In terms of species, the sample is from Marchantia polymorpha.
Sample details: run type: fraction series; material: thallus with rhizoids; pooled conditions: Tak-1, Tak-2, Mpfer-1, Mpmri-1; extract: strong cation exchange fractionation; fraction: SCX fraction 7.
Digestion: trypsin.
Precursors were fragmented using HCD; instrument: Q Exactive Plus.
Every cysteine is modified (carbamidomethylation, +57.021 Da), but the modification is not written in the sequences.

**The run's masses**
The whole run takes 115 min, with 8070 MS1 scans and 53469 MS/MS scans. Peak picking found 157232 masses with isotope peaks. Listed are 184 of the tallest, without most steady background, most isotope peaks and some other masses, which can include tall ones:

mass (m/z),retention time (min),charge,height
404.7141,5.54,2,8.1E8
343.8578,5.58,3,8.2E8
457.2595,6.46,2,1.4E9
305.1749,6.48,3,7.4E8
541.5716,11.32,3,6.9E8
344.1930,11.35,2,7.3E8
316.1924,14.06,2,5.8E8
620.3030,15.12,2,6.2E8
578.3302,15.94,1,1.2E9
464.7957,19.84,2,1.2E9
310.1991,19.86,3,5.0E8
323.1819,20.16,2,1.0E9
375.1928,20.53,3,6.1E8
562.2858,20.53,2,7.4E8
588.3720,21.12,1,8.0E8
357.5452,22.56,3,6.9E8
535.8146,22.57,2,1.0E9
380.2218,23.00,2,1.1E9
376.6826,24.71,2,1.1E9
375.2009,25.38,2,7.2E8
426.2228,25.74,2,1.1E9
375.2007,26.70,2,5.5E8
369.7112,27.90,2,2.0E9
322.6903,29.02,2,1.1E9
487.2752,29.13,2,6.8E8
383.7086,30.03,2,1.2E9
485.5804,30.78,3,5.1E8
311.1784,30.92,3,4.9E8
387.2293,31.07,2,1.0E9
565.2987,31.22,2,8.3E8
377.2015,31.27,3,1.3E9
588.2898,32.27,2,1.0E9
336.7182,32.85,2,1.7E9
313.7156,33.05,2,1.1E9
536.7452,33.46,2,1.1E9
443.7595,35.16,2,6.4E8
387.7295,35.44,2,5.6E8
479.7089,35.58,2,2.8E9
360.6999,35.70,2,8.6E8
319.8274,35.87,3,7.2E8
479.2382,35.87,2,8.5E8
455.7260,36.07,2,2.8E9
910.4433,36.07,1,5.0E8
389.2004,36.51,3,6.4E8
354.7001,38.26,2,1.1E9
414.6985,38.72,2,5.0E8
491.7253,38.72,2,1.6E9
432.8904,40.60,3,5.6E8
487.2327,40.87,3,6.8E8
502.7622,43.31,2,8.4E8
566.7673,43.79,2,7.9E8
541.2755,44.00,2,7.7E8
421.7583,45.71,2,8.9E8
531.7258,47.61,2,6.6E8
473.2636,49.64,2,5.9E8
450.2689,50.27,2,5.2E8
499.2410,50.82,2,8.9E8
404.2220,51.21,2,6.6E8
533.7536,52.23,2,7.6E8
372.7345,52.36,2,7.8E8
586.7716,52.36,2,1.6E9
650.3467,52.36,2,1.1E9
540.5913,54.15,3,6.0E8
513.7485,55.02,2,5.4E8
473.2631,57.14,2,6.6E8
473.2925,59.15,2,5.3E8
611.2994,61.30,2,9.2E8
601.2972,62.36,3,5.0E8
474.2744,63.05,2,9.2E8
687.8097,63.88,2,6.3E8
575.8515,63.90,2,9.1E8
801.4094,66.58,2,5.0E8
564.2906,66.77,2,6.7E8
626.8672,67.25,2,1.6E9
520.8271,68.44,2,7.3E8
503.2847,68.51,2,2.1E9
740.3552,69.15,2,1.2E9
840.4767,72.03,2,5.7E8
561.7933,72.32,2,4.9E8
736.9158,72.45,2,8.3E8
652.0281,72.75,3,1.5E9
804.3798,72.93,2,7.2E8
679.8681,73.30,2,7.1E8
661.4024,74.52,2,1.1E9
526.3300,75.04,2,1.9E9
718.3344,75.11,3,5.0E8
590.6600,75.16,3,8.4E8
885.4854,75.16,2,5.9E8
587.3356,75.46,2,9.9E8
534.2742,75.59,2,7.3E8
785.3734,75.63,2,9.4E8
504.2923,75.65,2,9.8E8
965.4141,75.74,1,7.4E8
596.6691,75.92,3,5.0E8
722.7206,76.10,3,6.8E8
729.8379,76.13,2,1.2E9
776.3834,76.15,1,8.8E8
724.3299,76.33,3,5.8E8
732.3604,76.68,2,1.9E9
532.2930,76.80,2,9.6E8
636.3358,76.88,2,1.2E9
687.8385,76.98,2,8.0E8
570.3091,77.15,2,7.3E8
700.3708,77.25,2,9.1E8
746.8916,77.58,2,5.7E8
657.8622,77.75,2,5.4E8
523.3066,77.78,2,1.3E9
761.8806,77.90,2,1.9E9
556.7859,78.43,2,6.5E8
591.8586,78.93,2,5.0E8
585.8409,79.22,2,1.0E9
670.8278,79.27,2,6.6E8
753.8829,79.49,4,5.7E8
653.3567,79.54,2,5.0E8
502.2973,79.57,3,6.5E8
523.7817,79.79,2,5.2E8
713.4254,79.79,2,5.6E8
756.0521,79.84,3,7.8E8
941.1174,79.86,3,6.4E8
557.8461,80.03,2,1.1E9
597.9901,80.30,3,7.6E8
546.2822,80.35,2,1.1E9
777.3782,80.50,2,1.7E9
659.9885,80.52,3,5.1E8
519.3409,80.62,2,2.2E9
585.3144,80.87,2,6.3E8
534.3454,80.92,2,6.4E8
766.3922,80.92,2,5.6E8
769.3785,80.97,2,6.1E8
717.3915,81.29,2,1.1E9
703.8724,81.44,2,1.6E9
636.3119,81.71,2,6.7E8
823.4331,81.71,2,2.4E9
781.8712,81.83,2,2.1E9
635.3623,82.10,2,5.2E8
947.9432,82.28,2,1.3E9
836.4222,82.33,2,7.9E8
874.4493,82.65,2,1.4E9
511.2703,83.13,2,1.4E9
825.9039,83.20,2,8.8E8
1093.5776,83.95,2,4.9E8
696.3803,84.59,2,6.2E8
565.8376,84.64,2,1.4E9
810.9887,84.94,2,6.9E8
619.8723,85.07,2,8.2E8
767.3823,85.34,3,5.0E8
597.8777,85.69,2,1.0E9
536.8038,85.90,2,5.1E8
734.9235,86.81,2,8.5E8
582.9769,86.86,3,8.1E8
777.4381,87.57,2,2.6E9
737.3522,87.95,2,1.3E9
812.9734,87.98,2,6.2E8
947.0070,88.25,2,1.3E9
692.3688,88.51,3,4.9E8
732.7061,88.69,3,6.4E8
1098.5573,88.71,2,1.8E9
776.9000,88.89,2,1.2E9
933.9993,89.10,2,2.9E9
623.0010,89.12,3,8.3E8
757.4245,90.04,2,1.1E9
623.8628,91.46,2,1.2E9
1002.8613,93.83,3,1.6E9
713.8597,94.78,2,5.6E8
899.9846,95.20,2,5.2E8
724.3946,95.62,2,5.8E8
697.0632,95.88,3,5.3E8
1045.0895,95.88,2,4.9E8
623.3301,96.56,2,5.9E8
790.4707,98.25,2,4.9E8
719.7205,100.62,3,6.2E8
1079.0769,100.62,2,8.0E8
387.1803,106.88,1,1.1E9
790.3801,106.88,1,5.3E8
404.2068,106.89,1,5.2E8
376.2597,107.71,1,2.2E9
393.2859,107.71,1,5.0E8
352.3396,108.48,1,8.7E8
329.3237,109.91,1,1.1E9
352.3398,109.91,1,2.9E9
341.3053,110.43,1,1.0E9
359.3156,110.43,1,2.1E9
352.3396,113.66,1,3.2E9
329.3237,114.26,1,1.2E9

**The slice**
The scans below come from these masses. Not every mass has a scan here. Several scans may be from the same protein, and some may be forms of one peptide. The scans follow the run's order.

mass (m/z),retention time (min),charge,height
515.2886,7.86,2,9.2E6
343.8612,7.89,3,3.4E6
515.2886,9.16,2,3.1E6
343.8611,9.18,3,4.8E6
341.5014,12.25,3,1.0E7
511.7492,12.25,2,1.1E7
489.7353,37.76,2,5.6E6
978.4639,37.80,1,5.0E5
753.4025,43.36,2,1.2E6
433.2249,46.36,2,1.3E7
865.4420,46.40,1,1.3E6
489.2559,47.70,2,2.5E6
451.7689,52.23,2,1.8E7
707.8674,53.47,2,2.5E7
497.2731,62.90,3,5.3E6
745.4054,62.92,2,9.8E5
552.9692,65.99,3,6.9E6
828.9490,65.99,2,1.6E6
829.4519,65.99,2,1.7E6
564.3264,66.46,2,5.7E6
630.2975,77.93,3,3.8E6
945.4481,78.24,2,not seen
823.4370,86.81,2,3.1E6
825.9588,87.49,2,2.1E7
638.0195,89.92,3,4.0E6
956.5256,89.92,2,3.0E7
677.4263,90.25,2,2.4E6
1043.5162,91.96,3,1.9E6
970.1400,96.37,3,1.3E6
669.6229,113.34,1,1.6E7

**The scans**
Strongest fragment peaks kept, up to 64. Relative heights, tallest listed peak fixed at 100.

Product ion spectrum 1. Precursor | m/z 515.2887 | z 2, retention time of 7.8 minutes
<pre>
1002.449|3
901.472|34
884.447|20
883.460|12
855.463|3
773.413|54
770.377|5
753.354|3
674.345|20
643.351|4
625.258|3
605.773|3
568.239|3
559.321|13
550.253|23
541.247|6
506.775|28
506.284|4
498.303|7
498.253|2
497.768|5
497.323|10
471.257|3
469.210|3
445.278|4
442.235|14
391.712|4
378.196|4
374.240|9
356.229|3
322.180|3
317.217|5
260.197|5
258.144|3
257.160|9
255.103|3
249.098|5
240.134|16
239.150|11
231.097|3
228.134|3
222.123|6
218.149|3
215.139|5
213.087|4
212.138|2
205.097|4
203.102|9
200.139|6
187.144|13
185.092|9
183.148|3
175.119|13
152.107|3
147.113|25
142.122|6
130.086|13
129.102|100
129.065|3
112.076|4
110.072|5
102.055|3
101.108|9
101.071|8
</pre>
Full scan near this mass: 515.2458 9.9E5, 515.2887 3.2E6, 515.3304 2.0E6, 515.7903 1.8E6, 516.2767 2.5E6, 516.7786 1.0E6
What each peak is: y1 +K = 147.113, y2 +L = 260.197, y3 +G = 317.217, y4 +G = 374.240, y5 +A = 445.278, y6 +N = 559.321, y7 +D = 674.345, y8 +V = 773.413, y9 +Q = 901.472, b2 +KQ = 257.160, b3 +V = 356.229, b4 +D = 471.257, b8 = 770.377, b9 +L = 883.460, b9 2+ = 442.235, y1-H2O = 129.102, y1-NH3 = 130.086, y9-NH3 = 884.447, b2-H2O = 239.150, b2-NH3 = 240.134, b8-NH3 = 753.354, a1 = 101.108, a9 = 855.463, p-H2O 2+ = 506.284, p-NH3 2+ = 506.775, internal AG = 129.065, internal QV-CO = 200.139, internal QV = 228.134, imm(Q) = 101.071
Interpretation: KQVDNAGGLK (prob. 99%)

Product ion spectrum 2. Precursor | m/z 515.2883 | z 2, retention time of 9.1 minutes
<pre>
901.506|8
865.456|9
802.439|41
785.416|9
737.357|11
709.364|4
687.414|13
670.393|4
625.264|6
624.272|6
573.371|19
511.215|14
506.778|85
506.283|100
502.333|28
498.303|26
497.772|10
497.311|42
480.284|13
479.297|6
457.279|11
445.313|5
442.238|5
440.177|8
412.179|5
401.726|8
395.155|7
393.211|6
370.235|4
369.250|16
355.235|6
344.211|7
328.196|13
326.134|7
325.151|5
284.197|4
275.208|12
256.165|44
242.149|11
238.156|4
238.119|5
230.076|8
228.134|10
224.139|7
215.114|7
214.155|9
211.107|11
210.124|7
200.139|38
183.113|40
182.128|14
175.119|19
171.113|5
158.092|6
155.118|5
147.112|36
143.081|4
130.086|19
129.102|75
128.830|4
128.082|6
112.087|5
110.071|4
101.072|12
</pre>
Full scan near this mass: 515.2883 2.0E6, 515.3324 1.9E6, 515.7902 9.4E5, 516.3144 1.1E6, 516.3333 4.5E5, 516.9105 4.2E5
What each peak is: y1 +K = 147.112, y2 +K = 275.208, y4 +GL = 445.313, y5 +G = 502.333, y6 +A = 573.371, y7 +N = 687.414, y7 2+ = 344.211, y8 +D = 802.439, y8 2+ = 401.726, y9 +V = 901.506, b2 +QV = 228.134, b9 2+ = 442.238, y1-H2O = 129.102, y1-NH3 = 130.086, y7-NH3 = 670.393, y8-NH3 = 785.416, y8-NH3 2+ = 393.211, b2-H2O = 210.124, b2-NH3 = 211.107, b3-H2O = 325.151, b3-NH3 = 326.134, b4-NH3 = 440.177, b5-NH3 = 511.215, b7-H2O = 624.272, b8-H2O = 737.357, b9-H2O = 865.456, a1 = 101.072, a2 = 200.139, p-H2O 2+ = 506.283, p-NH3 2+ = 506.778, internal GL = 171.113, internal DN = 230.076
Interpretation: QVDNAGGLKK (prob. 99%)

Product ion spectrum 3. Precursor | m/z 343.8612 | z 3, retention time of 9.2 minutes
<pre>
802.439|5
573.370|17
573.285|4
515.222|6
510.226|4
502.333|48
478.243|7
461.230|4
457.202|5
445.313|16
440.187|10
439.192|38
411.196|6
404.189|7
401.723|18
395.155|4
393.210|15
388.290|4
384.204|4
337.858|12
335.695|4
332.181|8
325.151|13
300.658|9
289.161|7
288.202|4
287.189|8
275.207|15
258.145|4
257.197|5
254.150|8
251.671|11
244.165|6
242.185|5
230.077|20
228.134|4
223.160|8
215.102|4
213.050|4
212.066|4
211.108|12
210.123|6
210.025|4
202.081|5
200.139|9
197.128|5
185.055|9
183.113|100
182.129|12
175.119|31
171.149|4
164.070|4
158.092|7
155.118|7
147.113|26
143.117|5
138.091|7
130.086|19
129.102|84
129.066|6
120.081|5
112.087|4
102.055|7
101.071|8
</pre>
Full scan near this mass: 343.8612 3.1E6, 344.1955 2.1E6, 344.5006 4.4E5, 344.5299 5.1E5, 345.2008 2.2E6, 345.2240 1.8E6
Same neutral mass as scan 2, at another charge and at about the same time. Shared peaks include that scan's b2, y1, y2, y4, y5, y6, y8 and y8 2+.
What each peak is: y1 +K = 147.113, y2 +K = 275.207, y3 +L = 388.290, y4 +G = 445.313, y4 2+ = 223.160, y5 +G = 502.333, y5 2+ = 251.671, y6 +A = 573.370, y6 2+ = 287.189, y8 +DN = 802.439, y8 2+ = 401.723, b2 +QV = 228.134, b4 +DN = 457.202, y1-H2O = 129.102, y1-NH3 = 130.086, y2-H2O = 257.197, y7-NH3 2+ = 335.695, y8-NH3 2+ = 393.210, b2-H2O = 210.123, b2-NH3 = 211.108, b3-H2O = 325.151, b4-H2O = 439.192, b5-H2O = 510.226, a1 = 101.071, a2 = 200.139, p-H2O 3+ = 337.858, internal AG = 129.066, internal DN-CO = 202.081, internal VD = 215.102, internal DN = 230.077, internal LK = 242.185
Interpretation: QVDNAGGLKK (prob. 99%)

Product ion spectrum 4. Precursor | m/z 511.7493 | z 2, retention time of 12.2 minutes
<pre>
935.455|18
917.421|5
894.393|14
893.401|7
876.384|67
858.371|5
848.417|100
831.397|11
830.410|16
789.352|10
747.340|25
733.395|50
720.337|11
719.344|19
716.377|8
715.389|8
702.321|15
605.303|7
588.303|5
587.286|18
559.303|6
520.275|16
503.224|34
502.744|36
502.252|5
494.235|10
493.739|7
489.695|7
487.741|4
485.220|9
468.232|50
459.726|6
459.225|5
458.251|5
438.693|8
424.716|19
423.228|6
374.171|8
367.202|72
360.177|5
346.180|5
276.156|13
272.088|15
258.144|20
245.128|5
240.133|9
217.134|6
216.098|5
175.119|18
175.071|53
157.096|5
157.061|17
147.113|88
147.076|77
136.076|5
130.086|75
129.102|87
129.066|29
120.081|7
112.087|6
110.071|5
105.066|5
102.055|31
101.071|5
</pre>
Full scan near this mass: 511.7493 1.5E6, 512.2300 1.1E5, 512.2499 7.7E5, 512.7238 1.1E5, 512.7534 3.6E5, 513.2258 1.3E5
What each peak is: y1 +K = 147.113, y2 +E = 276.156, y3 +F = 423.228, y4 +P = 520.275, y6 +GR = 733.395, y6 2+ = 367.202, y7 +D = 848.417, y7 2+ = 424.716, y8 +S = 935.455, y8 2+ = 468.232, b2 +SS = 175.071, b5 +DGR = 503.224, b7 +PF = 747.340, b7 2+ = 374.171, b8 +E = 876.384, b8 2+ = 438.693, y1-H2O = 129.102, y1-NH3 = 130.086, y2-H2O = 258.144, y6-H2O = 715.389, y6-NH3 = 716.377, y7-H2O = 830.410, y7-NH3 = 831.397, y8-H2O 2+ = 459.225, b2-H2O = 157.061, b3-H2O = 272.088, b8-H2O = 858.371, a2 = 147.076, a7 = 719.344, p-H2O 2+ = 502.744, internal PF-CO = 217.134, internal PF = 245.128, internal GRPF = 458.251, imm(E) = 102.055, imm(R-NH3) = 112.087, imm(F) = 120.081
Interpretation: SSDGRPFEK (prob. 99%)

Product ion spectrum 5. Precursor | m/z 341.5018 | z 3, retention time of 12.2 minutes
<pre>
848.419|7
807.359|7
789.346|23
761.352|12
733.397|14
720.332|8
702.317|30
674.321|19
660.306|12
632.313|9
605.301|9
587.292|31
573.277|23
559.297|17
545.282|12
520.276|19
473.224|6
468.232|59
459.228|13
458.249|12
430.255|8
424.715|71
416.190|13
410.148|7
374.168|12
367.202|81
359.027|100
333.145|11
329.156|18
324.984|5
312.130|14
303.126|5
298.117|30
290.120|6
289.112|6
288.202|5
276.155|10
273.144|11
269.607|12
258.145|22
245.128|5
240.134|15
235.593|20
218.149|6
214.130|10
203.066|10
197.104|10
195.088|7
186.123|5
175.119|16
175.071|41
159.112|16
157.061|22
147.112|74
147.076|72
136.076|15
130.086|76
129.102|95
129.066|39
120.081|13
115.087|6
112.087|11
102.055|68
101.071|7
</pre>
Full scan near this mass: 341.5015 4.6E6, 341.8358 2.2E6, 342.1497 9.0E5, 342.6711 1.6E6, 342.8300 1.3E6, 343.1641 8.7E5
Same neutral mass as scan 4, at another charge and at about the same time. Recurring here: scan 4's y1, y2, y4, y6, y6 2+, y7, y7 2+ and y8 2+.
What each peak is: y1 +K = 147.112, y2 +E = 276.155, y4 +PF = 520.276, y6 +GR = 733.397, y6 2+ = 367.202, y7 +D = 848.419, y7 2+ = 424.715, y8 2+ +S = 468.232, b2 +SS = 175.071, y1-H2O = 129.102, y1-NH3 = 130.086, y2-H2O = 258.145, y8-H2O 2+ = 459.228, b2-H2O = 157.061, a2 = 147.076, internal SD = 203.066, internal GR = 214.130, internal PF = 245.128, internal DGR = 329.156, internal PFE = 374.168, internal SDGR = 416.190, internal GRPF = 458.249, imm(E) = 102.055, imm(R-NH3) = 112.087, imm(F) = 120.081
Interpretation: SSDGRPFEK (prob. 99%)

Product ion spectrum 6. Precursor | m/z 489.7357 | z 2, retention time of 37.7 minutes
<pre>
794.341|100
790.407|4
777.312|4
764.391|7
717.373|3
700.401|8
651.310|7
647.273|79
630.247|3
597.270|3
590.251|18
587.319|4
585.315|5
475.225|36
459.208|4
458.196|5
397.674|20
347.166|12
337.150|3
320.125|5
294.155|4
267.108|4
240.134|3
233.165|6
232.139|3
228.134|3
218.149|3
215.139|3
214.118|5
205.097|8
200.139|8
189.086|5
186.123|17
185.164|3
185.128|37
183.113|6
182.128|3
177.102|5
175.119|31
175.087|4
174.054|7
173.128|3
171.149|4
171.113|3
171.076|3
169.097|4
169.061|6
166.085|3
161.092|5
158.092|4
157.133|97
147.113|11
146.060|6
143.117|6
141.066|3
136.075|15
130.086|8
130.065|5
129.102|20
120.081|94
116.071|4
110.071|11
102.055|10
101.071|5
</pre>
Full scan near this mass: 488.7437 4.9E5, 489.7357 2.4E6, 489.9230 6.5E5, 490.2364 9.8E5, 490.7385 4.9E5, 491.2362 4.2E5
What each peak is: y1 +R = 175.119, y3 +GD = 347.166, y4 +Q = 475.225, y5 +D = 590.251, y6 +G = 647.273, y7 +F = 794.341, y7 2+ = 397.674, b2 +AL = 185.128, y1-NH3 = 158.092, y4-NH3 = 458.196, y6-NH3 = 630.247, y7-NH3 = 777.312, a2 = 157.133, internal FG-CO = 177.102, internal FG = 205.097, internal FGD = 320.125, imm(Q) = 101.071, imm(F) = 120.081
Interpretation: ALFGDQGDR (prob. 99%)

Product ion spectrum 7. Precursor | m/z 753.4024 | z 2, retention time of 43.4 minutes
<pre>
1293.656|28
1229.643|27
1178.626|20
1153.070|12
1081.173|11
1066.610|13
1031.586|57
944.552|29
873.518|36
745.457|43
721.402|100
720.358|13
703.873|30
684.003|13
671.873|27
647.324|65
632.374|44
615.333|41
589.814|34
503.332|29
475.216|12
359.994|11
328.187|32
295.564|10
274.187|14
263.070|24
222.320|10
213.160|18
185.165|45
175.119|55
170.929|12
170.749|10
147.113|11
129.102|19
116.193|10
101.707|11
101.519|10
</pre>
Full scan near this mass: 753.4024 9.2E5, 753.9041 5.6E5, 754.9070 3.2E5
What each peak is: y1 +R = 175.119, y4 +TVK = 503.332, y5 +E = 632.374, y6 +L = 745.457, y7 +Q = 873.518, y8 +A = 944.552, y9 +S = 1031.586, y10 +M(ox) = 1178.626, y10 2+ = 589.814, y11 +D = 1293.656, y11 2+ = 647.324, y12 2+ +L = 703.873, b2 +VL = 213.160, b3 +D = 328.187, b4 +M(ox) = 475.216, y11-CH4SO = 1229.643, y11-CH4SO 2+ = 615.333, y12-CH4SO 2+ = 671.873, a2 = 185.165, p-CH4SO 2+ = 721.402, internal DM(ox) = 263.070
Interpretation: VLDM(ox)SAQLETVKR (prob. 99%)

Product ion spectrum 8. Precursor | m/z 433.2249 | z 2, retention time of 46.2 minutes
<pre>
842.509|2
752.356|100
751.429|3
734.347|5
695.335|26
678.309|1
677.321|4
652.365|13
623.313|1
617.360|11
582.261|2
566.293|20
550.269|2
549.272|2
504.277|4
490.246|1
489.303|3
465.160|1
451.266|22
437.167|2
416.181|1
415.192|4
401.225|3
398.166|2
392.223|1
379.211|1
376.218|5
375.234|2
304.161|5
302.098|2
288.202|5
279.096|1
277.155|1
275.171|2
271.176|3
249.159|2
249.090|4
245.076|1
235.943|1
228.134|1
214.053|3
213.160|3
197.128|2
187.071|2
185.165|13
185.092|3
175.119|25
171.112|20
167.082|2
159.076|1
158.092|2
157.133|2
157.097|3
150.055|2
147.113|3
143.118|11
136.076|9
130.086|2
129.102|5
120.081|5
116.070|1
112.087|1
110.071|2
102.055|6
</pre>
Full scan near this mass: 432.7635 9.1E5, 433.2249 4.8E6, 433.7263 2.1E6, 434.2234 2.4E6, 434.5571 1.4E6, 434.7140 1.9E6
What each peak is: y1 +R = 175.119, y2 +L = 288.202, y3 +Y = 451.266, y4 +D = 566.293, y5 +E = 695.335, y6 +G = 752.356, b2 +LG = 171.112, y1-NH3 = 158.092, y2-NH3 = 271.176, y5-H2O = 677.321, y5-NH3 = 678.309, y6-H2O = 734.347, a2 = 143.118, internal GE-CO = 159.076, internal GE = 187.071, internal ED = 245.076, internal YL-CO = 249.159, internal YL = 277.155, internal DY = 279.096, internal GED = 302.098, internal GEDY = 465.160, imm(E) = 102.055, imm(R-NH3) = 112.087, imm(Y) = 136.076
Interpretation: LGEDYLR (prob. 99%)

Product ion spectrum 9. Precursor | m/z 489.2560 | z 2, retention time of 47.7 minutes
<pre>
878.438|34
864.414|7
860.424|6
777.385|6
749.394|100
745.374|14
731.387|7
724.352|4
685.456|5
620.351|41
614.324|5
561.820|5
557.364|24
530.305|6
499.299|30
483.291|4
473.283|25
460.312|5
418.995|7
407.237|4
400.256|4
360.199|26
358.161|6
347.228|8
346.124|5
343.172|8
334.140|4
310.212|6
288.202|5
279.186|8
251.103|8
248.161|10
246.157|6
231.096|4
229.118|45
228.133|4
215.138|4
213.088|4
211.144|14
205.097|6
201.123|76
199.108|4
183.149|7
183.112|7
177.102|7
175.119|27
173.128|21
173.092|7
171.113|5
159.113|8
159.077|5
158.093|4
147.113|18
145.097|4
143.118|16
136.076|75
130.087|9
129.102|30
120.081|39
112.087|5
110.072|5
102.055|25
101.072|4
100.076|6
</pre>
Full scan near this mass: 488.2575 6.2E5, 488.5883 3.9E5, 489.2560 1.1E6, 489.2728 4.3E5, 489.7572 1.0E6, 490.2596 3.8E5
What each peak is: y1 +R = 175.119, y2 +A = 246.157, y3 +N = 360.199, y4 +L = 473.283, y5 +F = 620.351, y6 +E = 749.394, y7 +E = 878.438, b2 +VE = 229.118, b3 +E = 358.161, y1-NH3 = 158.093, y3-NH3 = 343.172, y6-H2O = 731.387, y7-H2O = 860.424, a2 = 201.123, internal LN = 228.133, imm(E) = 102.055, imm(R-NH3) = 112.087, imm(F) = 120.081
Interpretation: VEEFLNAR (prob. 99%)
Probably mixed in: KATVTEDYPLVTK [z=3] - y1 = 147.113, y2 = 248.161, y3 = 347.228, b4 = 400.256, y4 = 460.312, y5 = 557.364, b7 = 745.374

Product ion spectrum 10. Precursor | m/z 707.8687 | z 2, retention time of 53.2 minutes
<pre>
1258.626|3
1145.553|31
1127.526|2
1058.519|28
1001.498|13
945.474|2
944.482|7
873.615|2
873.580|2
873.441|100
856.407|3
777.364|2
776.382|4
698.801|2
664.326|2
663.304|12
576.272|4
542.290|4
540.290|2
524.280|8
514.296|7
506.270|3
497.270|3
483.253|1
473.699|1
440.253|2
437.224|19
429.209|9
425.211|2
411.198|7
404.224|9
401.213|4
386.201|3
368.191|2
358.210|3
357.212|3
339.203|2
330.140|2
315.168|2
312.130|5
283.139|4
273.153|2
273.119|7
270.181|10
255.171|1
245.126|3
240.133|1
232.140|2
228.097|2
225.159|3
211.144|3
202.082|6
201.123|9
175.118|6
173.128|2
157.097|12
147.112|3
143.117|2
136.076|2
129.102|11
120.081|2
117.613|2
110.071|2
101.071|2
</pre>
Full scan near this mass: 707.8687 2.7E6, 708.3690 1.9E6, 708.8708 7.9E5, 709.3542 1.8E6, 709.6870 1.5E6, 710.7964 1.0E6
What each peak is: y1 +R = 175.118, y3 +TQ = 404.224, y5 +GD = 576.272, y6 +S = 663.304, y7 +L = 776.382, y8 +P = 873.441, y8 2+ = 437.224, y9 +A = 944.482, y10 +G = 1001.498, y11 +G = 1058.519, y12 +S = 1145.553, y13 +L = 1258.626, b2 +GV = 157.097, b3 +L = 270.181, b4 +S = 357.212, b7 +GGA = 542.290, y8-NH3 = 856.407, b4-H2O = 339.203, b7-H2O = 524.280, a2 = 129.102, a7 = 514.296, internal LS-CO = 173.128, internal LS = 201.123, internal SGG = 202.082, internal PL = 211.144, internal SGGA = 273.119, internal GGAP = 283.139, internal LSGG = 315.168, imm(Q) = 101.071
Interpretation: GVLSGGAPLSGDTQR (prob. 99%)

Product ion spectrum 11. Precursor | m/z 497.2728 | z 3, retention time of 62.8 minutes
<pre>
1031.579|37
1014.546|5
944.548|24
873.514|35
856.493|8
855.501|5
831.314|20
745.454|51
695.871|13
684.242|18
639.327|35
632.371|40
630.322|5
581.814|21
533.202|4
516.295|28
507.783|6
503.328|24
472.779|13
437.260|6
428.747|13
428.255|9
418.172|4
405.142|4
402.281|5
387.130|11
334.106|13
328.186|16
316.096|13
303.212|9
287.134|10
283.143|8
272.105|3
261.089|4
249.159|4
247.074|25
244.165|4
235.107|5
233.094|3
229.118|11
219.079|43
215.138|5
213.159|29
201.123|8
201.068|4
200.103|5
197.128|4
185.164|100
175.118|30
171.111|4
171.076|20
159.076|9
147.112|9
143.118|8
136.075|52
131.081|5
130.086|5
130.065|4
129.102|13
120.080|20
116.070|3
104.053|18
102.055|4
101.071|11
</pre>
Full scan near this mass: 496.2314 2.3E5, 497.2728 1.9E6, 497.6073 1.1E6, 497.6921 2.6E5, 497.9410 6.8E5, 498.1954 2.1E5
Compared with scan 7, this peptide measures about 15.99 Da lighter. Recurring here: that scan's b3, y1, y4, y5, y6, y7, y8 and y9. Shifted by that mass, divided by the ion's charge: scan 7's y10 2+ to 581.814, y11 2+ to 639.327, y12 2+ to 695.871.
What each peak is: y1 +R = 175.118, y2 +K = 303.212, y3 +V = 402.281, y4 +T = 503.328, y5 +E = 632.371, y6 +L = 745.454, y7 +Q = 873.514, y7 2+ = 437.260, y8 +A = 944.548, y8 2+ = 472.779, y9 +S = 1031.579, y9 2+ = 516.295, y10 2+ +M = 581.814, y11 2+ +D = 639.327, y12 2+ +L = 695.871, b2 +VL = 213.159, b3 +D = 328.186, y7-H2O = 855.501, y7-NH3 = 856.493, y7-H2O 2+ = 428.255, y7-NH3 2+ = 428.747, y9-NH3 = 1014.546, y9-NH3 2+ = 507.783, y11-H2O 2+ = 630.322, a2 = 185.164, internal SA-CO = 131.081, internal SA = 159.076, internal AQ = 200.103, internal MS-H2O = 201.068, internal TV = 201.123, internal MS = 219.079, internal LD = 229.118, internal DM = 247.074, internal SAQ = 287.134, internal DMS-H2O = 316.096, internal DMS = 334.106, internal DMSA = 405.142, internal MSAQ = 418.172, imm(Q) = 101.071, imm(E) = 102.055, imm(M) = 104.053
Interpretation: VLDMSAQLETVKR (prob. 99%)

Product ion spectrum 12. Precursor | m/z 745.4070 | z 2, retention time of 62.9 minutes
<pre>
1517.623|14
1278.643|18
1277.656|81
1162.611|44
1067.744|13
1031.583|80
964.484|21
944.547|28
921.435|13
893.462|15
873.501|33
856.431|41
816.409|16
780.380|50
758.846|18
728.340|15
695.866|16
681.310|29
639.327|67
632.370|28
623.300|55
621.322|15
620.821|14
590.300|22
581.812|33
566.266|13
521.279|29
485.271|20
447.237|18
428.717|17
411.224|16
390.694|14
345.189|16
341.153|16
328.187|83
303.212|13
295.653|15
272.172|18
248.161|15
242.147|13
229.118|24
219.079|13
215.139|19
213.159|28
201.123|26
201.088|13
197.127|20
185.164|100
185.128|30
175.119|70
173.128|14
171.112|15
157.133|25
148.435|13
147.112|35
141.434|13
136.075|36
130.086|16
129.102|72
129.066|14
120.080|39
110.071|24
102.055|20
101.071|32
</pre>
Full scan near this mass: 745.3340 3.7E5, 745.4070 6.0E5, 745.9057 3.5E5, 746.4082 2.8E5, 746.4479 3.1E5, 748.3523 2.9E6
Same neutral mass as scan 11, at another charge and at about the same time. The peaks in common include scan 11's y2, y5, y7, y8, y9, y10 2+, y11 2+ and y12 2+.
What each peak is: y1 +R = 175.119, y2 +K = 303.212, y5 +ETV = 632.370, y7 +QL = 873.501, y8 +A = 944.547, y9 +S = 1031.583, y10 +M = 1162.611, y10 2+ = 581.812, y11 +D = 1277.656, y11 2+ = 639.327, y12 2+ +L = 695.866, b2 +VL = 213.159, b3 +D = 328.187, a2 = 185.164, imm(Q) = 101.071, imm(E) = 102.055
Interpretation: VLDMSAQLETVKR (prob. 99%)

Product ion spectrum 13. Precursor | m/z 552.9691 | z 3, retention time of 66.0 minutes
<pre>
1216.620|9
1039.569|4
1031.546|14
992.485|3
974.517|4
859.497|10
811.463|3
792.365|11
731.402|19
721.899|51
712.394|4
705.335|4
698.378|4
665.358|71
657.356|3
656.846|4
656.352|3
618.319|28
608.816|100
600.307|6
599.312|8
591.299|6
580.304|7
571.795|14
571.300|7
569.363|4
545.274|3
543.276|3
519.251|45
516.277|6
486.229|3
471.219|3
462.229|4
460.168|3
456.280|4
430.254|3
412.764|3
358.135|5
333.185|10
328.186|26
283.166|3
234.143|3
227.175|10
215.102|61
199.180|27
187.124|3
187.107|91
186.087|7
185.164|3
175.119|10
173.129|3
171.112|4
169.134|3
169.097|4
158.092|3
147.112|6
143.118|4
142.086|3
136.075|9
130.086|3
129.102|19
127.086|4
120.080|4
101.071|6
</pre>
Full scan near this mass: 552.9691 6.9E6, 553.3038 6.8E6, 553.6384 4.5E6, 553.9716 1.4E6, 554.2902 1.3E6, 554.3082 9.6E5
What each peak is: y1 +R = 175.119, y3 +AS = 333.185, y4 +E = 462.229, y5 +G = 519.251, y6 +V = 618.319, y7 +L = 731.402, y8 +K = 859.497, y8 2+ = 430.254, y9 +D = 974.517, y10 +G = 1031.546, y10 2+ = 516.277, y11 2+ +Q = 580.304, y12 +G = 1216.620, y12 2+ = 608.816, y13 2+ +I = 665.358, y14 2+ +I = 721.899, b2 +DV = 215.102, b3 +I = 328.186, b10 = 1039.569, b14 2+ = 698.378, y1-NH3 = 158.092, y6-H2O = 600.307, y11-H2O 2+ = 571.300, y11-NH3 2+ = 571.795, y13-H2O 2+ = 656.352, y13-NH3 2+ = 656.846, a2 = 187.107, internal IG-CO = 143.118, internal IG = 171.112, internal GQ = 186.087, internal II-CO = 199.180, internal II = 227.175, internal GQGD = 358.135, imm(Q) = 101.071
Interpretation: DVIIGQGDKLVGEASR (prob. 99%)
Probably mixed in: LKDVIPSLSDEQVSK [z=3] - y1 = 147.112, y2 = 234.143, b4 = 456.280, b5 = 569.363, y6 = 705.335, y7 = 792.365, y9 = 992.485

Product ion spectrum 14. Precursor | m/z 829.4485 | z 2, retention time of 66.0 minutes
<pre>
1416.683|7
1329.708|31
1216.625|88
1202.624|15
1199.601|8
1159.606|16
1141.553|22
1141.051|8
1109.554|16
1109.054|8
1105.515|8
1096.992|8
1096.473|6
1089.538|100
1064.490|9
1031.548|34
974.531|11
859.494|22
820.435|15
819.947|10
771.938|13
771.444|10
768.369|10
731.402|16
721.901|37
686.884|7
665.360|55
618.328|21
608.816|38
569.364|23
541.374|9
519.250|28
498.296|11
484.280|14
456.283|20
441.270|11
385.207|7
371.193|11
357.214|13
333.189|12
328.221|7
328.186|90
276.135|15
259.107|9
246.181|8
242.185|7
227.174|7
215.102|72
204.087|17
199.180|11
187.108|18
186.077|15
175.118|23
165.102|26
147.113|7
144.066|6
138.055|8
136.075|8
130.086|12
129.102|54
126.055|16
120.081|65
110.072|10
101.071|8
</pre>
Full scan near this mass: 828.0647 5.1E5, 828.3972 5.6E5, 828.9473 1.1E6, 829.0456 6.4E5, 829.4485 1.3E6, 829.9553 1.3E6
What each peak is: y1 +R = 175.118, y3 +AS = 333.189, y5 +GE = 519.250, y6 +V = 618.328, y7 +L = 731.402, y8 +K = 859.494, y9 +D = 974.531, y10 +G = 1031.548, y11 +Q = 1159.606, y12 +G = 1216.625, y12 2+ = 608.816, y13 +I = 1329.708, y13 2+ = 665.360, y14 2+ +I = 721.901, y15 2+ +V = 771.444, b2 +DV = 215.102, b3 +I = 328.186, b4 +I = 441.270, b5 +G = 498.296, y12-NH3 = 1199.601, a2 = 187.108, p-H2O 2+ = 819.947, p-NH3 2+ = 820.435, internal II-CO = 199.180, internal II = 227.174, internal KL = 242.185, internal DKL = 357.214, internal DKLV = 456.283, imm(Q) = 101.071
Interpretation: DVIIGQGDKLVGEASR as its M+1 isotope (prob. 99%)

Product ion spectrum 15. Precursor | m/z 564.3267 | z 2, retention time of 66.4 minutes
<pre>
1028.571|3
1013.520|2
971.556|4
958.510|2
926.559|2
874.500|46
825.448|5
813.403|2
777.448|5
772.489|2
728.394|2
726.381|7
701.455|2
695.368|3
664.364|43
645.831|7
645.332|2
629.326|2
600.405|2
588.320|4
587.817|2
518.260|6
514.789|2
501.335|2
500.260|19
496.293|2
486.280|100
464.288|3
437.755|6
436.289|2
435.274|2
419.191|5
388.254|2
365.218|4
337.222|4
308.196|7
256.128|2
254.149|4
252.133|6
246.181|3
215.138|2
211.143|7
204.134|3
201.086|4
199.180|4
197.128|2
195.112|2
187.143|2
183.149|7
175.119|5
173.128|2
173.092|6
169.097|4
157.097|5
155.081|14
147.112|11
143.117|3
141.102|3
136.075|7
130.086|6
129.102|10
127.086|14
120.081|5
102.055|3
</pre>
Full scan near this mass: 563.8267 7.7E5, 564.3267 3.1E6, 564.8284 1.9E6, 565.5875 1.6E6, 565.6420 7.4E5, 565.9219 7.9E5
What each peak is: y1 +K = 147.112, y2 +V = 246.181, y6 = 664.364, y7 +I = 777.448, y8 +P = 874.500, y8 2+ = 437.755, y9 +P = 971.556, y9 2+ = 486.280, y10 +G = 1028.571, y10 2+ = 514.789, b2 +VG = 157.097, b3 +P = 254.149, b5 +PI = 464.288, y1-NH3 = 130.086, a2 = 129.102, a5 = 436.289, internal GP-CO = 127.086, internal GP = 155.081, internal PI-CO = 183.149, internal PP = 195.112, internal PI = 211.143, internal GPP = 252.133, internal PSA = 256.128, internal PPI = 308.196, internal GPPI = 365.218, internal PSAY = 419.191, internal PSAYV = 518.260, internal PIPSAY = 629.326, imm(Y) = 136.075
Interpretation: VGPPIPSAYVK (prob. 99%)

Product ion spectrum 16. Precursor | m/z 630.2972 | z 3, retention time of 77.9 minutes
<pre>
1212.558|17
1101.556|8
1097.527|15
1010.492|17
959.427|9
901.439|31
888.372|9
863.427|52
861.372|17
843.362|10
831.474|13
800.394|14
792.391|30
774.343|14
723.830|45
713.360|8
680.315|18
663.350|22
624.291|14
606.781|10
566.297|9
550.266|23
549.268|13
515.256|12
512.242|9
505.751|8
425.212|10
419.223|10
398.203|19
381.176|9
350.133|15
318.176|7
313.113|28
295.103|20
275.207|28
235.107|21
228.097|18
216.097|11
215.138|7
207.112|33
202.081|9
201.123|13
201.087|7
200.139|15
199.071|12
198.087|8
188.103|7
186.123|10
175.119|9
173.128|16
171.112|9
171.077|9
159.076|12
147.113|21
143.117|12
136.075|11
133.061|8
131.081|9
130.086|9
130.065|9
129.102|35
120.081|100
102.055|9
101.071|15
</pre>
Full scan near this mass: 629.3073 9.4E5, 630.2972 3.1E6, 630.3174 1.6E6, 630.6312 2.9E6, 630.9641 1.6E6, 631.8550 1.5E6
What each peak is: y1 +K = 147.113, y2 +K = 275.207, y4 +CD = 550.266, y5 +L = 663.350, y6 +E = 792.391, y7 +A = 863.427, y8 +F = 1010.492, y8 2+ = 505.751, y9 +S = 1097.527, y9 2+ = 549.268, y10 +D = 1212.558, y10 2+ = 606.781, y11 2+ +F = 680.315, y12 2+ +S = 723.830, b2 +QS = 216.097, y1-H2O = 129.102, y1-NH3 = 130.086, b2-H2O = 198.087, b2-NH3 = 199.071, b3-NH3 = 313.113, b4-H2O = 425.212, b5-H2O = 512.242, b7-H2O = 774.343, b8-H2O = 861.372, a1 = 101.071, a2 = 188.103, p-H2O 3+ = 624.291, internal IS-CO = 173.128, internal AE = 201.087, internal IS = 201.123, internal SN = 202.081, internal SF-CO = 207.112, internal SF = 235.107, internal SFD = 350.133, imm(E) = 102.055, imm(F) = 120.081
Interpretation: QSNISFDSFAELCDKK (prob. 99%)

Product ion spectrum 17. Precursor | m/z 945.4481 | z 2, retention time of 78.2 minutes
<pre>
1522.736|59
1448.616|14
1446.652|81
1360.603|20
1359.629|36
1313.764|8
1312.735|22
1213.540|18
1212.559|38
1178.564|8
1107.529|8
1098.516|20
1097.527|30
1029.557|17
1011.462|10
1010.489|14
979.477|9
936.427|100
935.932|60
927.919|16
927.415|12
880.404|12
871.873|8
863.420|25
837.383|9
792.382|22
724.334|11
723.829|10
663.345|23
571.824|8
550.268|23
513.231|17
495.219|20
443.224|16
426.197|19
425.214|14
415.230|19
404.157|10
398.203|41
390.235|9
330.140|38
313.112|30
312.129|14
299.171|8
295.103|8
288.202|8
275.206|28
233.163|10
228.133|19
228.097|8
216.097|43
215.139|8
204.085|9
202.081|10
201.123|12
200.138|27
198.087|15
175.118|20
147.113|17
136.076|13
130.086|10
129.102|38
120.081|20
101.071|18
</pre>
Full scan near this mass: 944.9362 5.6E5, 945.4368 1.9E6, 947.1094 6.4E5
What each peak is: y1 +K = 147.113, y2 +K = 275.206, y3 +D = 390.235, y4 +C = 550.268, y5 +L = 663.345, y6 +E = 792.382, y7 +A = 863.420, y8 +F = 1010.489, y9 +S = 1097.527, y10 +D = 1212.559, y11 +F = 1359.629, y12 +S = 1446.652, y12 2+ = 723.829, y14 2+ +NI = 837.383, b2 +QS = 216.097, b3 +N = 330.140, b4 +I = 443.224, b15 2+ = 871.873, y1-H2O = 129.102, y1-NH3 = 130.086, b2-H2O = 198.087, b3-H2O = 312.129, b3-NH3 = 313.112, b4-H2O = 425.214, b4-NH3 = 426.197, b5-NH3 = 513.231, a1 = 101.071, a4 = 415.230, p-H2O 2+ = 935.932, p-NH3 2+ = 936.427, internal NI-CO = 200.138, internal IS = 201.123, internal SN = 202.081, internal NI = 228.133, internal CDK = 404.157, imm(F) = 120.081, y12 2+ isotope = 724.334
Interpretation: QSNISFDSFAELCDKK as its M+1 isotope (prob. 90%)

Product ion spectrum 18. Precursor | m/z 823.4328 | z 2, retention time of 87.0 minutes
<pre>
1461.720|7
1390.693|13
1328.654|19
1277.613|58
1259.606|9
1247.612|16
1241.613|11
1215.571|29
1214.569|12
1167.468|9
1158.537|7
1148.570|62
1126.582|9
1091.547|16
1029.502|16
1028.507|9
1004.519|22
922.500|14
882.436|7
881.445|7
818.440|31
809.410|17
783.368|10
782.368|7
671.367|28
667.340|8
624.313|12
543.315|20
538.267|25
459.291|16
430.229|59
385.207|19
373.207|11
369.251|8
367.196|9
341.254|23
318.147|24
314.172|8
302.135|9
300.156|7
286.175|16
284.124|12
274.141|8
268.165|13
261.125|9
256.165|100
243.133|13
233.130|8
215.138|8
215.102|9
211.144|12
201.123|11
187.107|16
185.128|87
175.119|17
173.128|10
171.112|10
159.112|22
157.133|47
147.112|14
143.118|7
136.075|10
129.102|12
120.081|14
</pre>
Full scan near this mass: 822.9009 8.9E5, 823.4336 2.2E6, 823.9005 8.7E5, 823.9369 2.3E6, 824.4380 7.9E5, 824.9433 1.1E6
What each peak is: y1 +K = 147.112, y3 +PE = 373.207, y4 +G = 430.229, y5 +I = 543.315, y7 +GA = 671.367, y8 +F = 818.440, y9 +W = 1004.519, y10 +S = 1091.547, y11 +G = 1148.570, y12 +E = 1277.613, y13 +I = 1390.693, y14 +A = 1461.720, b2 +LA = 185.128, b3 +A = 256.165, b4 +I = 369.251, y1-H2O = 129.102, y12-H2O = 1259.606, a2 = 157.133, a4 = 341.254, internal IG-CO = 143.118, internal IG = 171.112, internal IE-CO = 215.138, internal IE = 243.133, internal IGP = 268.165, internal GPE = 284.124, internal IEG = 300.156, internal AIE = 314.172, internal AAIE = 385.207, imm(F) = 120.081
Interpretation: LAAIEGSWFGAIGPEK (prob. 99%)

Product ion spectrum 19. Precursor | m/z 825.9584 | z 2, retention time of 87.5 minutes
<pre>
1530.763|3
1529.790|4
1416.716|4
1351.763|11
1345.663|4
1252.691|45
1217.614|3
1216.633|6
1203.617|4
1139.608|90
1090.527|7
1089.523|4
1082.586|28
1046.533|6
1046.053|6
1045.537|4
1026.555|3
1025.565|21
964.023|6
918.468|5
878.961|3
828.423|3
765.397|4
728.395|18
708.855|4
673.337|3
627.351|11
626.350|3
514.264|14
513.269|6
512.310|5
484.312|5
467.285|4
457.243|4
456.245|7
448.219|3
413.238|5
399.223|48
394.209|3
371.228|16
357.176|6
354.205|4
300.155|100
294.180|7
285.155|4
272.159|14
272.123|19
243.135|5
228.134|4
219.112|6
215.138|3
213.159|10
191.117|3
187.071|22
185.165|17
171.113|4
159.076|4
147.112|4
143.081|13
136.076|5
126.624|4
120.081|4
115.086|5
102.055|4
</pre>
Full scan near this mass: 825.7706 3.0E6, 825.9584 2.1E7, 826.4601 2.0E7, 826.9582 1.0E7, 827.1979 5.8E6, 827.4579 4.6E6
What each peak is: y1 +K = 147.112, y2 +F = 294.180, y3 +Y = 457.243, y4 +G = 514.264, y5 +L = 627.351, y6 +T = 728.395, y9 +PTV = 1025.565, y10 +G = 1082.586, y11 +G = 1139.608, y12 +I = 1252.691, y13 +V = 1351.763, b2 +GE = 187.071, b3 +I = 300.155, b4 +V = 399.223, b5 +I = 512.310, b7 +GG = 626.350, y8-NH3 2+ = 456.245, a2 = 159.076, a3 = 272.159, a4 = 371.228, a5 = 484.312, internal IG = 171.113, internal IV-CO = 185.165, internal IV = 213.159, internal TL = 215.138, internal IGG = 228.134, internal EI = 243.135, imm(E) = 102.055, imm(F) = 120.081, imm(Y) = 136.076
Interpretation: GEIVIGGPTVTLGYFK (prob. 99%)

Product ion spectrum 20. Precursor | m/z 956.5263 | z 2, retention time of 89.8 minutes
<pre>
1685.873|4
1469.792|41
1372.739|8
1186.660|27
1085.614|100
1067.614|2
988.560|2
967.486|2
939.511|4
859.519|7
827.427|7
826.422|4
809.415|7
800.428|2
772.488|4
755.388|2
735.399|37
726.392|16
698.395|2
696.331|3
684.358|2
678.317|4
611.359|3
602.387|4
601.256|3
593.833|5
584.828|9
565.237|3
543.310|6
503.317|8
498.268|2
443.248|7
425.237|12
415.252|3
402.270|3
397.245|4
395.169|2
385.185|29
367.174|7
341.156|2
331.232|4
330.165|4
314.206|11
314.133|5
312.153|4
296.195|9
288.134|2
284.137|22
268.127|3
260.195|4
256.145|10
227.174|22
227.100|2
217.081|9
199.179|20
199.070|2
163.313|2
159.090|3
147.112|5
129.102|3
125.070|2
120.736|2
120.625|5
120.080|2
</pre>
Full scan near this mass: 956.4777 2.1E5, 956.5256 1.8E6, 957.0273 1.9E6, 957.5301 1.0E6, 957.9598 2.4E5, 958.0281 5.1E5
What each peak is: y1 +K = 147.112, y2 +L = 260.195, y3 +A = 331.232, y4 +A = 402.270, y5 +T = 503.317, y6 +V = 602.387, y8 +GL = 772.488, y9 +S = 859.519, y10 +E = 988.560, y11 +P = 1085.614, y11 2+ = 543.310, y12 +T = 1186.660, y12 2+ = 593.833, y13 +W = 1372.739, y14 +P = 1469.792, y14 2+ = 735.399, y16 +SE = 1685.873, b2 +LL = 227.174, b3 +S = 314.206, b4 +E = 443.248, b7 +PWT = 827.427, y1-H2O = 129.102, y12-H2O 2+ = 584.828, b3-H2O = 296.195, b4-H2O = 425.237, b7-H2O = 809.415, a2 = 199.179, a4 = 415.252, internal SE-H2O = 199.070, internal SE = 217.081, internal EP = 227.100, internal PW-CO = 256.145, internal PW = 284.137, internal WT = 288.134, internal LSE-H2O = 312.153, internal SEP = 314.133, internal LSE = 330.165, internal PWT-H2O = 367.174, internal PWT = 385.185, imm(W) = 159.090
Interpretation: LLSEPWTPESGLVTAALK (prob. 99%)

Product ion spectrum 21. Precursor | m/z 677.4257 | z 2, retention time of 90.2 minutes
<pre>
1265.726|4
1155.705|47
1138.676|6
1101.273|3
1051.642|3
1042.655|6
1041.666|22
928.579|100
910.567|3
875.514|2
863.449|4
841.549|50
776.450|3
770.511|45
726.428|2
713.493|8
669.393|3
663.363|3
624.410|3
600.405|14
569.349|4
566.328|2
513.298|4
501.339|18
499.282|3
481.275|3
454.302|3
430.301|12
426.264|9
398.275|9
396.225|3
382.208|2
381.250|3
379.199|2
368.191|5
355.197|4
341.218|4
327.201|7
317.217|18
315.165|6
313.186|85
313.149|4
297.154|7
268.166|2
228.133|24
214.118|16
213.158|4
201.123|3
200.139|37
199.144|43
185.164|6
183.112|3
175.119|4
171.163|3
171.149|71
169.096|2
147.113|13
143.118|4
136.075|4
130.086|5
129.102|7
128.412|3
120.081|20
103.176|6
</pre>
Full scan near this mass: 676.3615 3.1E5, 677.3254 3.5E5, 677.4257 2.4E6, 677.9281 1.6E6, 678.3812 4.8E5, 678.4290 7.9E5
What each peak is: y1 +K = 147.113, y3 +GL = 317.217, y4 +L = 430.301, y5 +A = 501.339, y6 +V = 600.405, y7 +L = 713.493, y8 +G = 770.511, y9 +A = 841.549, y10 +S = 928.579, y11 +L = 1041.666, y12 +N = 1155.705, b2 +VV = 199.144, b3 +N = 313.186, b5 +LS = 513.298, y1-H2O = 129.102, y1-NH3 = 130.086, y10-H2O = 910.567, y12-NH3 = 1138.676, y12-H2O 2+ = 569.349, b6-H2O = 566.328, a2 = 171.149, internal LS-H2O = 183.112, internal LV-CO = 185.164, internal NL-CO = 200.139, internal LS = 201.123, internal LV = 213.158, internal VN = 214.118, internal NL = 228.133, internal NLS-H2O = 297.154, internal NLS = 315.165, internal VNL = 327.201, internal AGLV = 341.218
Interpretation: VVNLSAGLVALGLK (prob. 99%)

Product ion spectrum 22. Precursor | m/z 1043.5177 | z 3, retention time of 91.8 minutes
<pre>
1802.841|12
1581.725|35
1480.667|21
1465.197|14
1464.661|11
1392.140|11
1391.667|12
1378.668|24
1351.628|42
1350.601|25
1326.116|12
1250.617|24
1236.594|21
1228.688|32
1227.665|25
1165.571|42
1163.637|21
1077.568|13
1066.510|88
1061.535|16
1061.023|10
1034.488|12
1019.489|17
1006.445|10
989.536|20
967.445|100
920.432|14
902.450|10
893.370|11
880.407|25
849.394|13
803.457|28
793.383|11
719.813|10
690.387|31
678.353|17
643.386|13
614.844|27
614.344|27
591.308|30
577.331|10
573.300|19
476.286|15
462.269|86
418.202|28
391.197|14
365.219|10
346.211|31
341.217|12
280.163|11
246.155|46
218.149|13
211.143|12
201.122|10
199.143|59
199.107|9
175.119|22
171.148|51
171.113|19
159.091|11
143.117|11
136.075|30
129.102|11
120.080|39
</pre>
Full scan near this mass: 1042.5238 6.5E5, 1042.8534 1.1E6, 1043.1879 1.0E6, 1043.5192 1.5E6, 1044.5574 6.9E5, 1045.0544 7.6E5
What each peak is: y2 +AK = 218.149, y3 +F = 365.219, y4 +P = 462.269, y5 +E = 591.308, y6 +V = 690.387, y7 +I = 803.457, y8 +W = 989.536, y11 +SSS = 1250.617, y13 +GA = 1378.668, y20 2+ = 1061.023, b2 +VV = 199.143, b3 +F = 346.211, b8 = 893.370, b9 +I = 1006.445, b12 +KSE = 1350.601, y1-H2O = 129.102, y2-NH3 = 201.122, y5-H2O = 573.300, a2 = 171.148, imm(F) = 120.080, imm(W) = 159.091
Interpretation: VVFMDDDAIKSEPTLSGASSSWIVEPFAK as its M+2 isotope (prob. 90%)

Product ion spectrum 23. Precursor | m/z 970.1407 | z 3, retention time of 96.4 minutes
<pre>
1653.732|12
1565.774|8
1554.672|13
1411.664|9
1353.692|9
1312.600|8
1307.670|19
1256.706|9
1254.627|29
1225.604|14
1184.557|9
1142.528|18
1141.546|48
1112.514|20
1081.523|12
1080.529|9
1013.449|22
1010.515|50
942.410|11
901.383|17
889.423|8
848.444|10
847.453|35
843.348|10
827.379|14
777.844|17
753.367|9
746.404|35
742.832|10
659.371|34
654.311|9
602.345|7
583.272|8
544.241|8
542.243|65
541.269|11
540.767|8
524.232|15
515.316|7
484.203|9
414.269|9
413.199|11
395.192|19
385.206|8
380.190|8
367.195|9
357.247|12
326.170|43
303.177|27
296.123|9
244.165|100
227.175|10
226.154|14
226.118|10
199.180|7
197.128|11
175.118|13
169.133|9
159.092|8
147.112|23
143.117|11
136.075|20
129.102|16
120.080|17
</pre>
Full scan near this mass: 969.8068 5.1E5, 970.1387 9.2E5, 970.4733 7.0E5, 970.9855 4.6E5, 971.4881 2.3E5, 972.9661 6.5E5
What each peak is: y1 +K = 147.112, y2 +P = 244.165, y3 +L = 357.247, y4 +G = 414.269, y5 +T = 515.316, y6 +S = 602.345, y7 +G = 659.371, y8 +S = 746.404, y9 +T = 847.453, y10 +Y = 1010.515, y11 +M = 1141.546, y12 +I = 1254.627, y13 +V = 1353.692, b4 = 413.199, b5 +E = 542.243, b8 +PDF = 901.383, b15 = 1554.672, b16 +V = 1653.732, y1-H2O = 129.102, y2-H2O = 226.154, b3-H2O = 296.123, b4-H2O = 395.192, b5-H2O = 524.232, a4 = 385.206, internal PV-CO = 169.133, internal PV = 197.128, internal PVE = 326.170, internal PSPSD = 484.203, internal PSPSDV = 583.272, imm(F) = 120.080, imm(Y) = 136.075
Interpretation: ESPVEPDFPSPSDVAVIMYTSGSTGLPK as its M+1 isotope (prob. 99%)

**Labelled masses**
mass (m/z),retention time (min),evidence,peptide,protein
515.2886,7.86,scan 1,KQVDNAGGLK,AMP-dependent synthetase/ligase domain-containing protein (A0AAF6AUF4)
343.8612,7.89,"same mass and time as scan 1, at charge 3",KQVDNAGGLK,AMP-dependent synthetase/ligase domain-containing protein (A0AAF6AUF4)
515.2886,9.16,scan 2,QVDNAGGLKK,AMP-dependent synthetase/ligase domain-containing protein (A0AAF6AUF4)
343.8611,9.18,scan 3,QVDNAGGLKK,AMP-dependent synthetase/ligase domain-containing protein (A0AAF6AUF4)
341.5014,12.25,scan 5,SSDGRPFEK,AMP-dependent synthetase/ligase domain-containing protein (A0AAF6AUF4)
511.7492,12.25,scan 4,SSDGRPFEK,AMP-dependent synthetase/ligase domain-containing protein (A0AAF6AUF4)
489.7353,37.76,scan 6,ALFGDQGDR,NAD(P)-binding domain-containing protein (A0AAF6ANF0)
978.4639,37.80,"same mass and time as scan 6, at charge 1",ALFGDQGDR,NAD(P)-binding domain-containing protein (A0AAF6ANF0)
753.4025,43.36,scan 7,VLDM(ox)SAQLETVKR,AMP-dependent synthetase/ligase domain-containing protein (A0AAF6AUF4)
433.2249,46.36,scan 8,LGEDYLR,NAD(P)-binding domain-containing protein (A0AAF6ANF0)
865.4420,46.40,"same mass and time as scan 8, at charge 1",LGEDYLR,NAD(P)-binding domain-containing protein (A0AAF6ANF0)
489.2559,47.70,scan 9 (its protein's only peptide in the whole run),VEEFLNAR,Choline kinase N-terminal domain-containing protein (A0A176VE58) (rests on one peptide)
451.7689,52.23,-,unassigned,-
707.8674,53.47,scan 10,GVLSGGAPLSGDTQR,AMP-dependent synthetase/ligase domain-containing protein (A0AAF6AUF4)
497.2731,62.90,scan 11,VLDMSAQLETVKR,AMP-dependent synthetase/ligase domain-containing protein (A0AAF6AUF4)
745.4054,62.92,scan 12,VLDMSAQLETVKR,AMP-dependent synthetase/ligase domain-containing protein (A0AAF6AUF4)
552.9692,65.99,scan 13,DVIIGQGDKLVGEASR,NAD(P)-binding domain-containing protein (A0AAF6ANF0)
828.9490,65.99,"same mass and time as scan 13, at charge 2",DVIIGQGDKLVGEASR,NAD(P)-binding domain-containing protein (A0AAF6ANF0)
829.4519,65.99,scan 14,DVIIGQGDKLVGEASR as its M+1 isotope,NAD(P)-binding domain-containing protein (A0AAF6ANF0)
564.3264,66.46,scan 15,VGPPIPSAYVK,AMP-dependent synthetase/ligase domain-containing protein (A0AAF6AUF4)
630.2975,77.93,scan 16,QSNISFDSFAELCDKK,AMP-dependent synthetase/ligase domain-containing protein (A0AAF6AUF4)
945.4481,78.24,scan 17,QSNISFDSFAELCDKK as its M+1 isotope,AMP-dependent synthetase/ligase domain-containing protein (A0AAF6AUF4)
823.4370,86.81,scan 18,LAAIEGSWFGAIGPEK,AMP-dependent synthetase/ligase domain-containing protein (A0AAF6AUF4)
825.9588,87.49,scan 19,GEIVIGGPTVTLGYFK,AMP-dependent synthetase/ligase domain-containing protein (A0AAF6AUF4)
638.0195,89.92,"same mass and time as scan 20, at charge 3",LLSEPWTPESGLVTAALK,AMP-dependent synthetase/ligase domain-containing protein (A0AAF6AUF4)
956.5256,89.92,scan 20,LLSEPWTPESGLVTAALK,AMP-dependent synthetase/ligase domain-containing protein (A0AAF6AUF4)
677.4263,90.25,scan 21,VVNLSAGLVALGLK,AMP-dependent synthetase/ligase domain-containing protein (A0AAF6AUF4)
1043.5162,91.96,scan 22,VVFMDDDAIKSEPTLSGASSSWIVEPFAK as its M+2 isotope,AMP-dependent synthetase/ligase domain-containing protein (A0AAF6AUF4)
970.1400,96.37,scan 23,ESPVEPDFPSPSDVAVIMYTSGSTGLPK as its M+1 isotope,AMP-dependent synthetase/ligase domain-containing protein (A0AAF6AUF4)
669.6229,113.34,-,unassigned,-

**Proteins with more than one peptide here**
- Scans 1, 2, 3, 4, 5, 7, 10, 11, 12, 15, 16, 17, 18, 19, 20, 21, 22 and 23: 13 peptides of AMP-dependent synthetase/ligase domain-containing protein (Mp_1g26180, A0AAF6AUF4). These scans cover residues 128-136, 154-167, 230-271, 278-305, 406-416, 427-442, 463-477, 513-523, 542-557, 654-669 and 699-716 of its 735 residues.
- Scans 6, 8, 13 and 14: 3 peptides of NAD(P)-binding domain-containing protein (Mp_1g09850, A0AAF6ANF0). These scans cover residues 132-140, 237-243 and 280-295 of its 344 residues.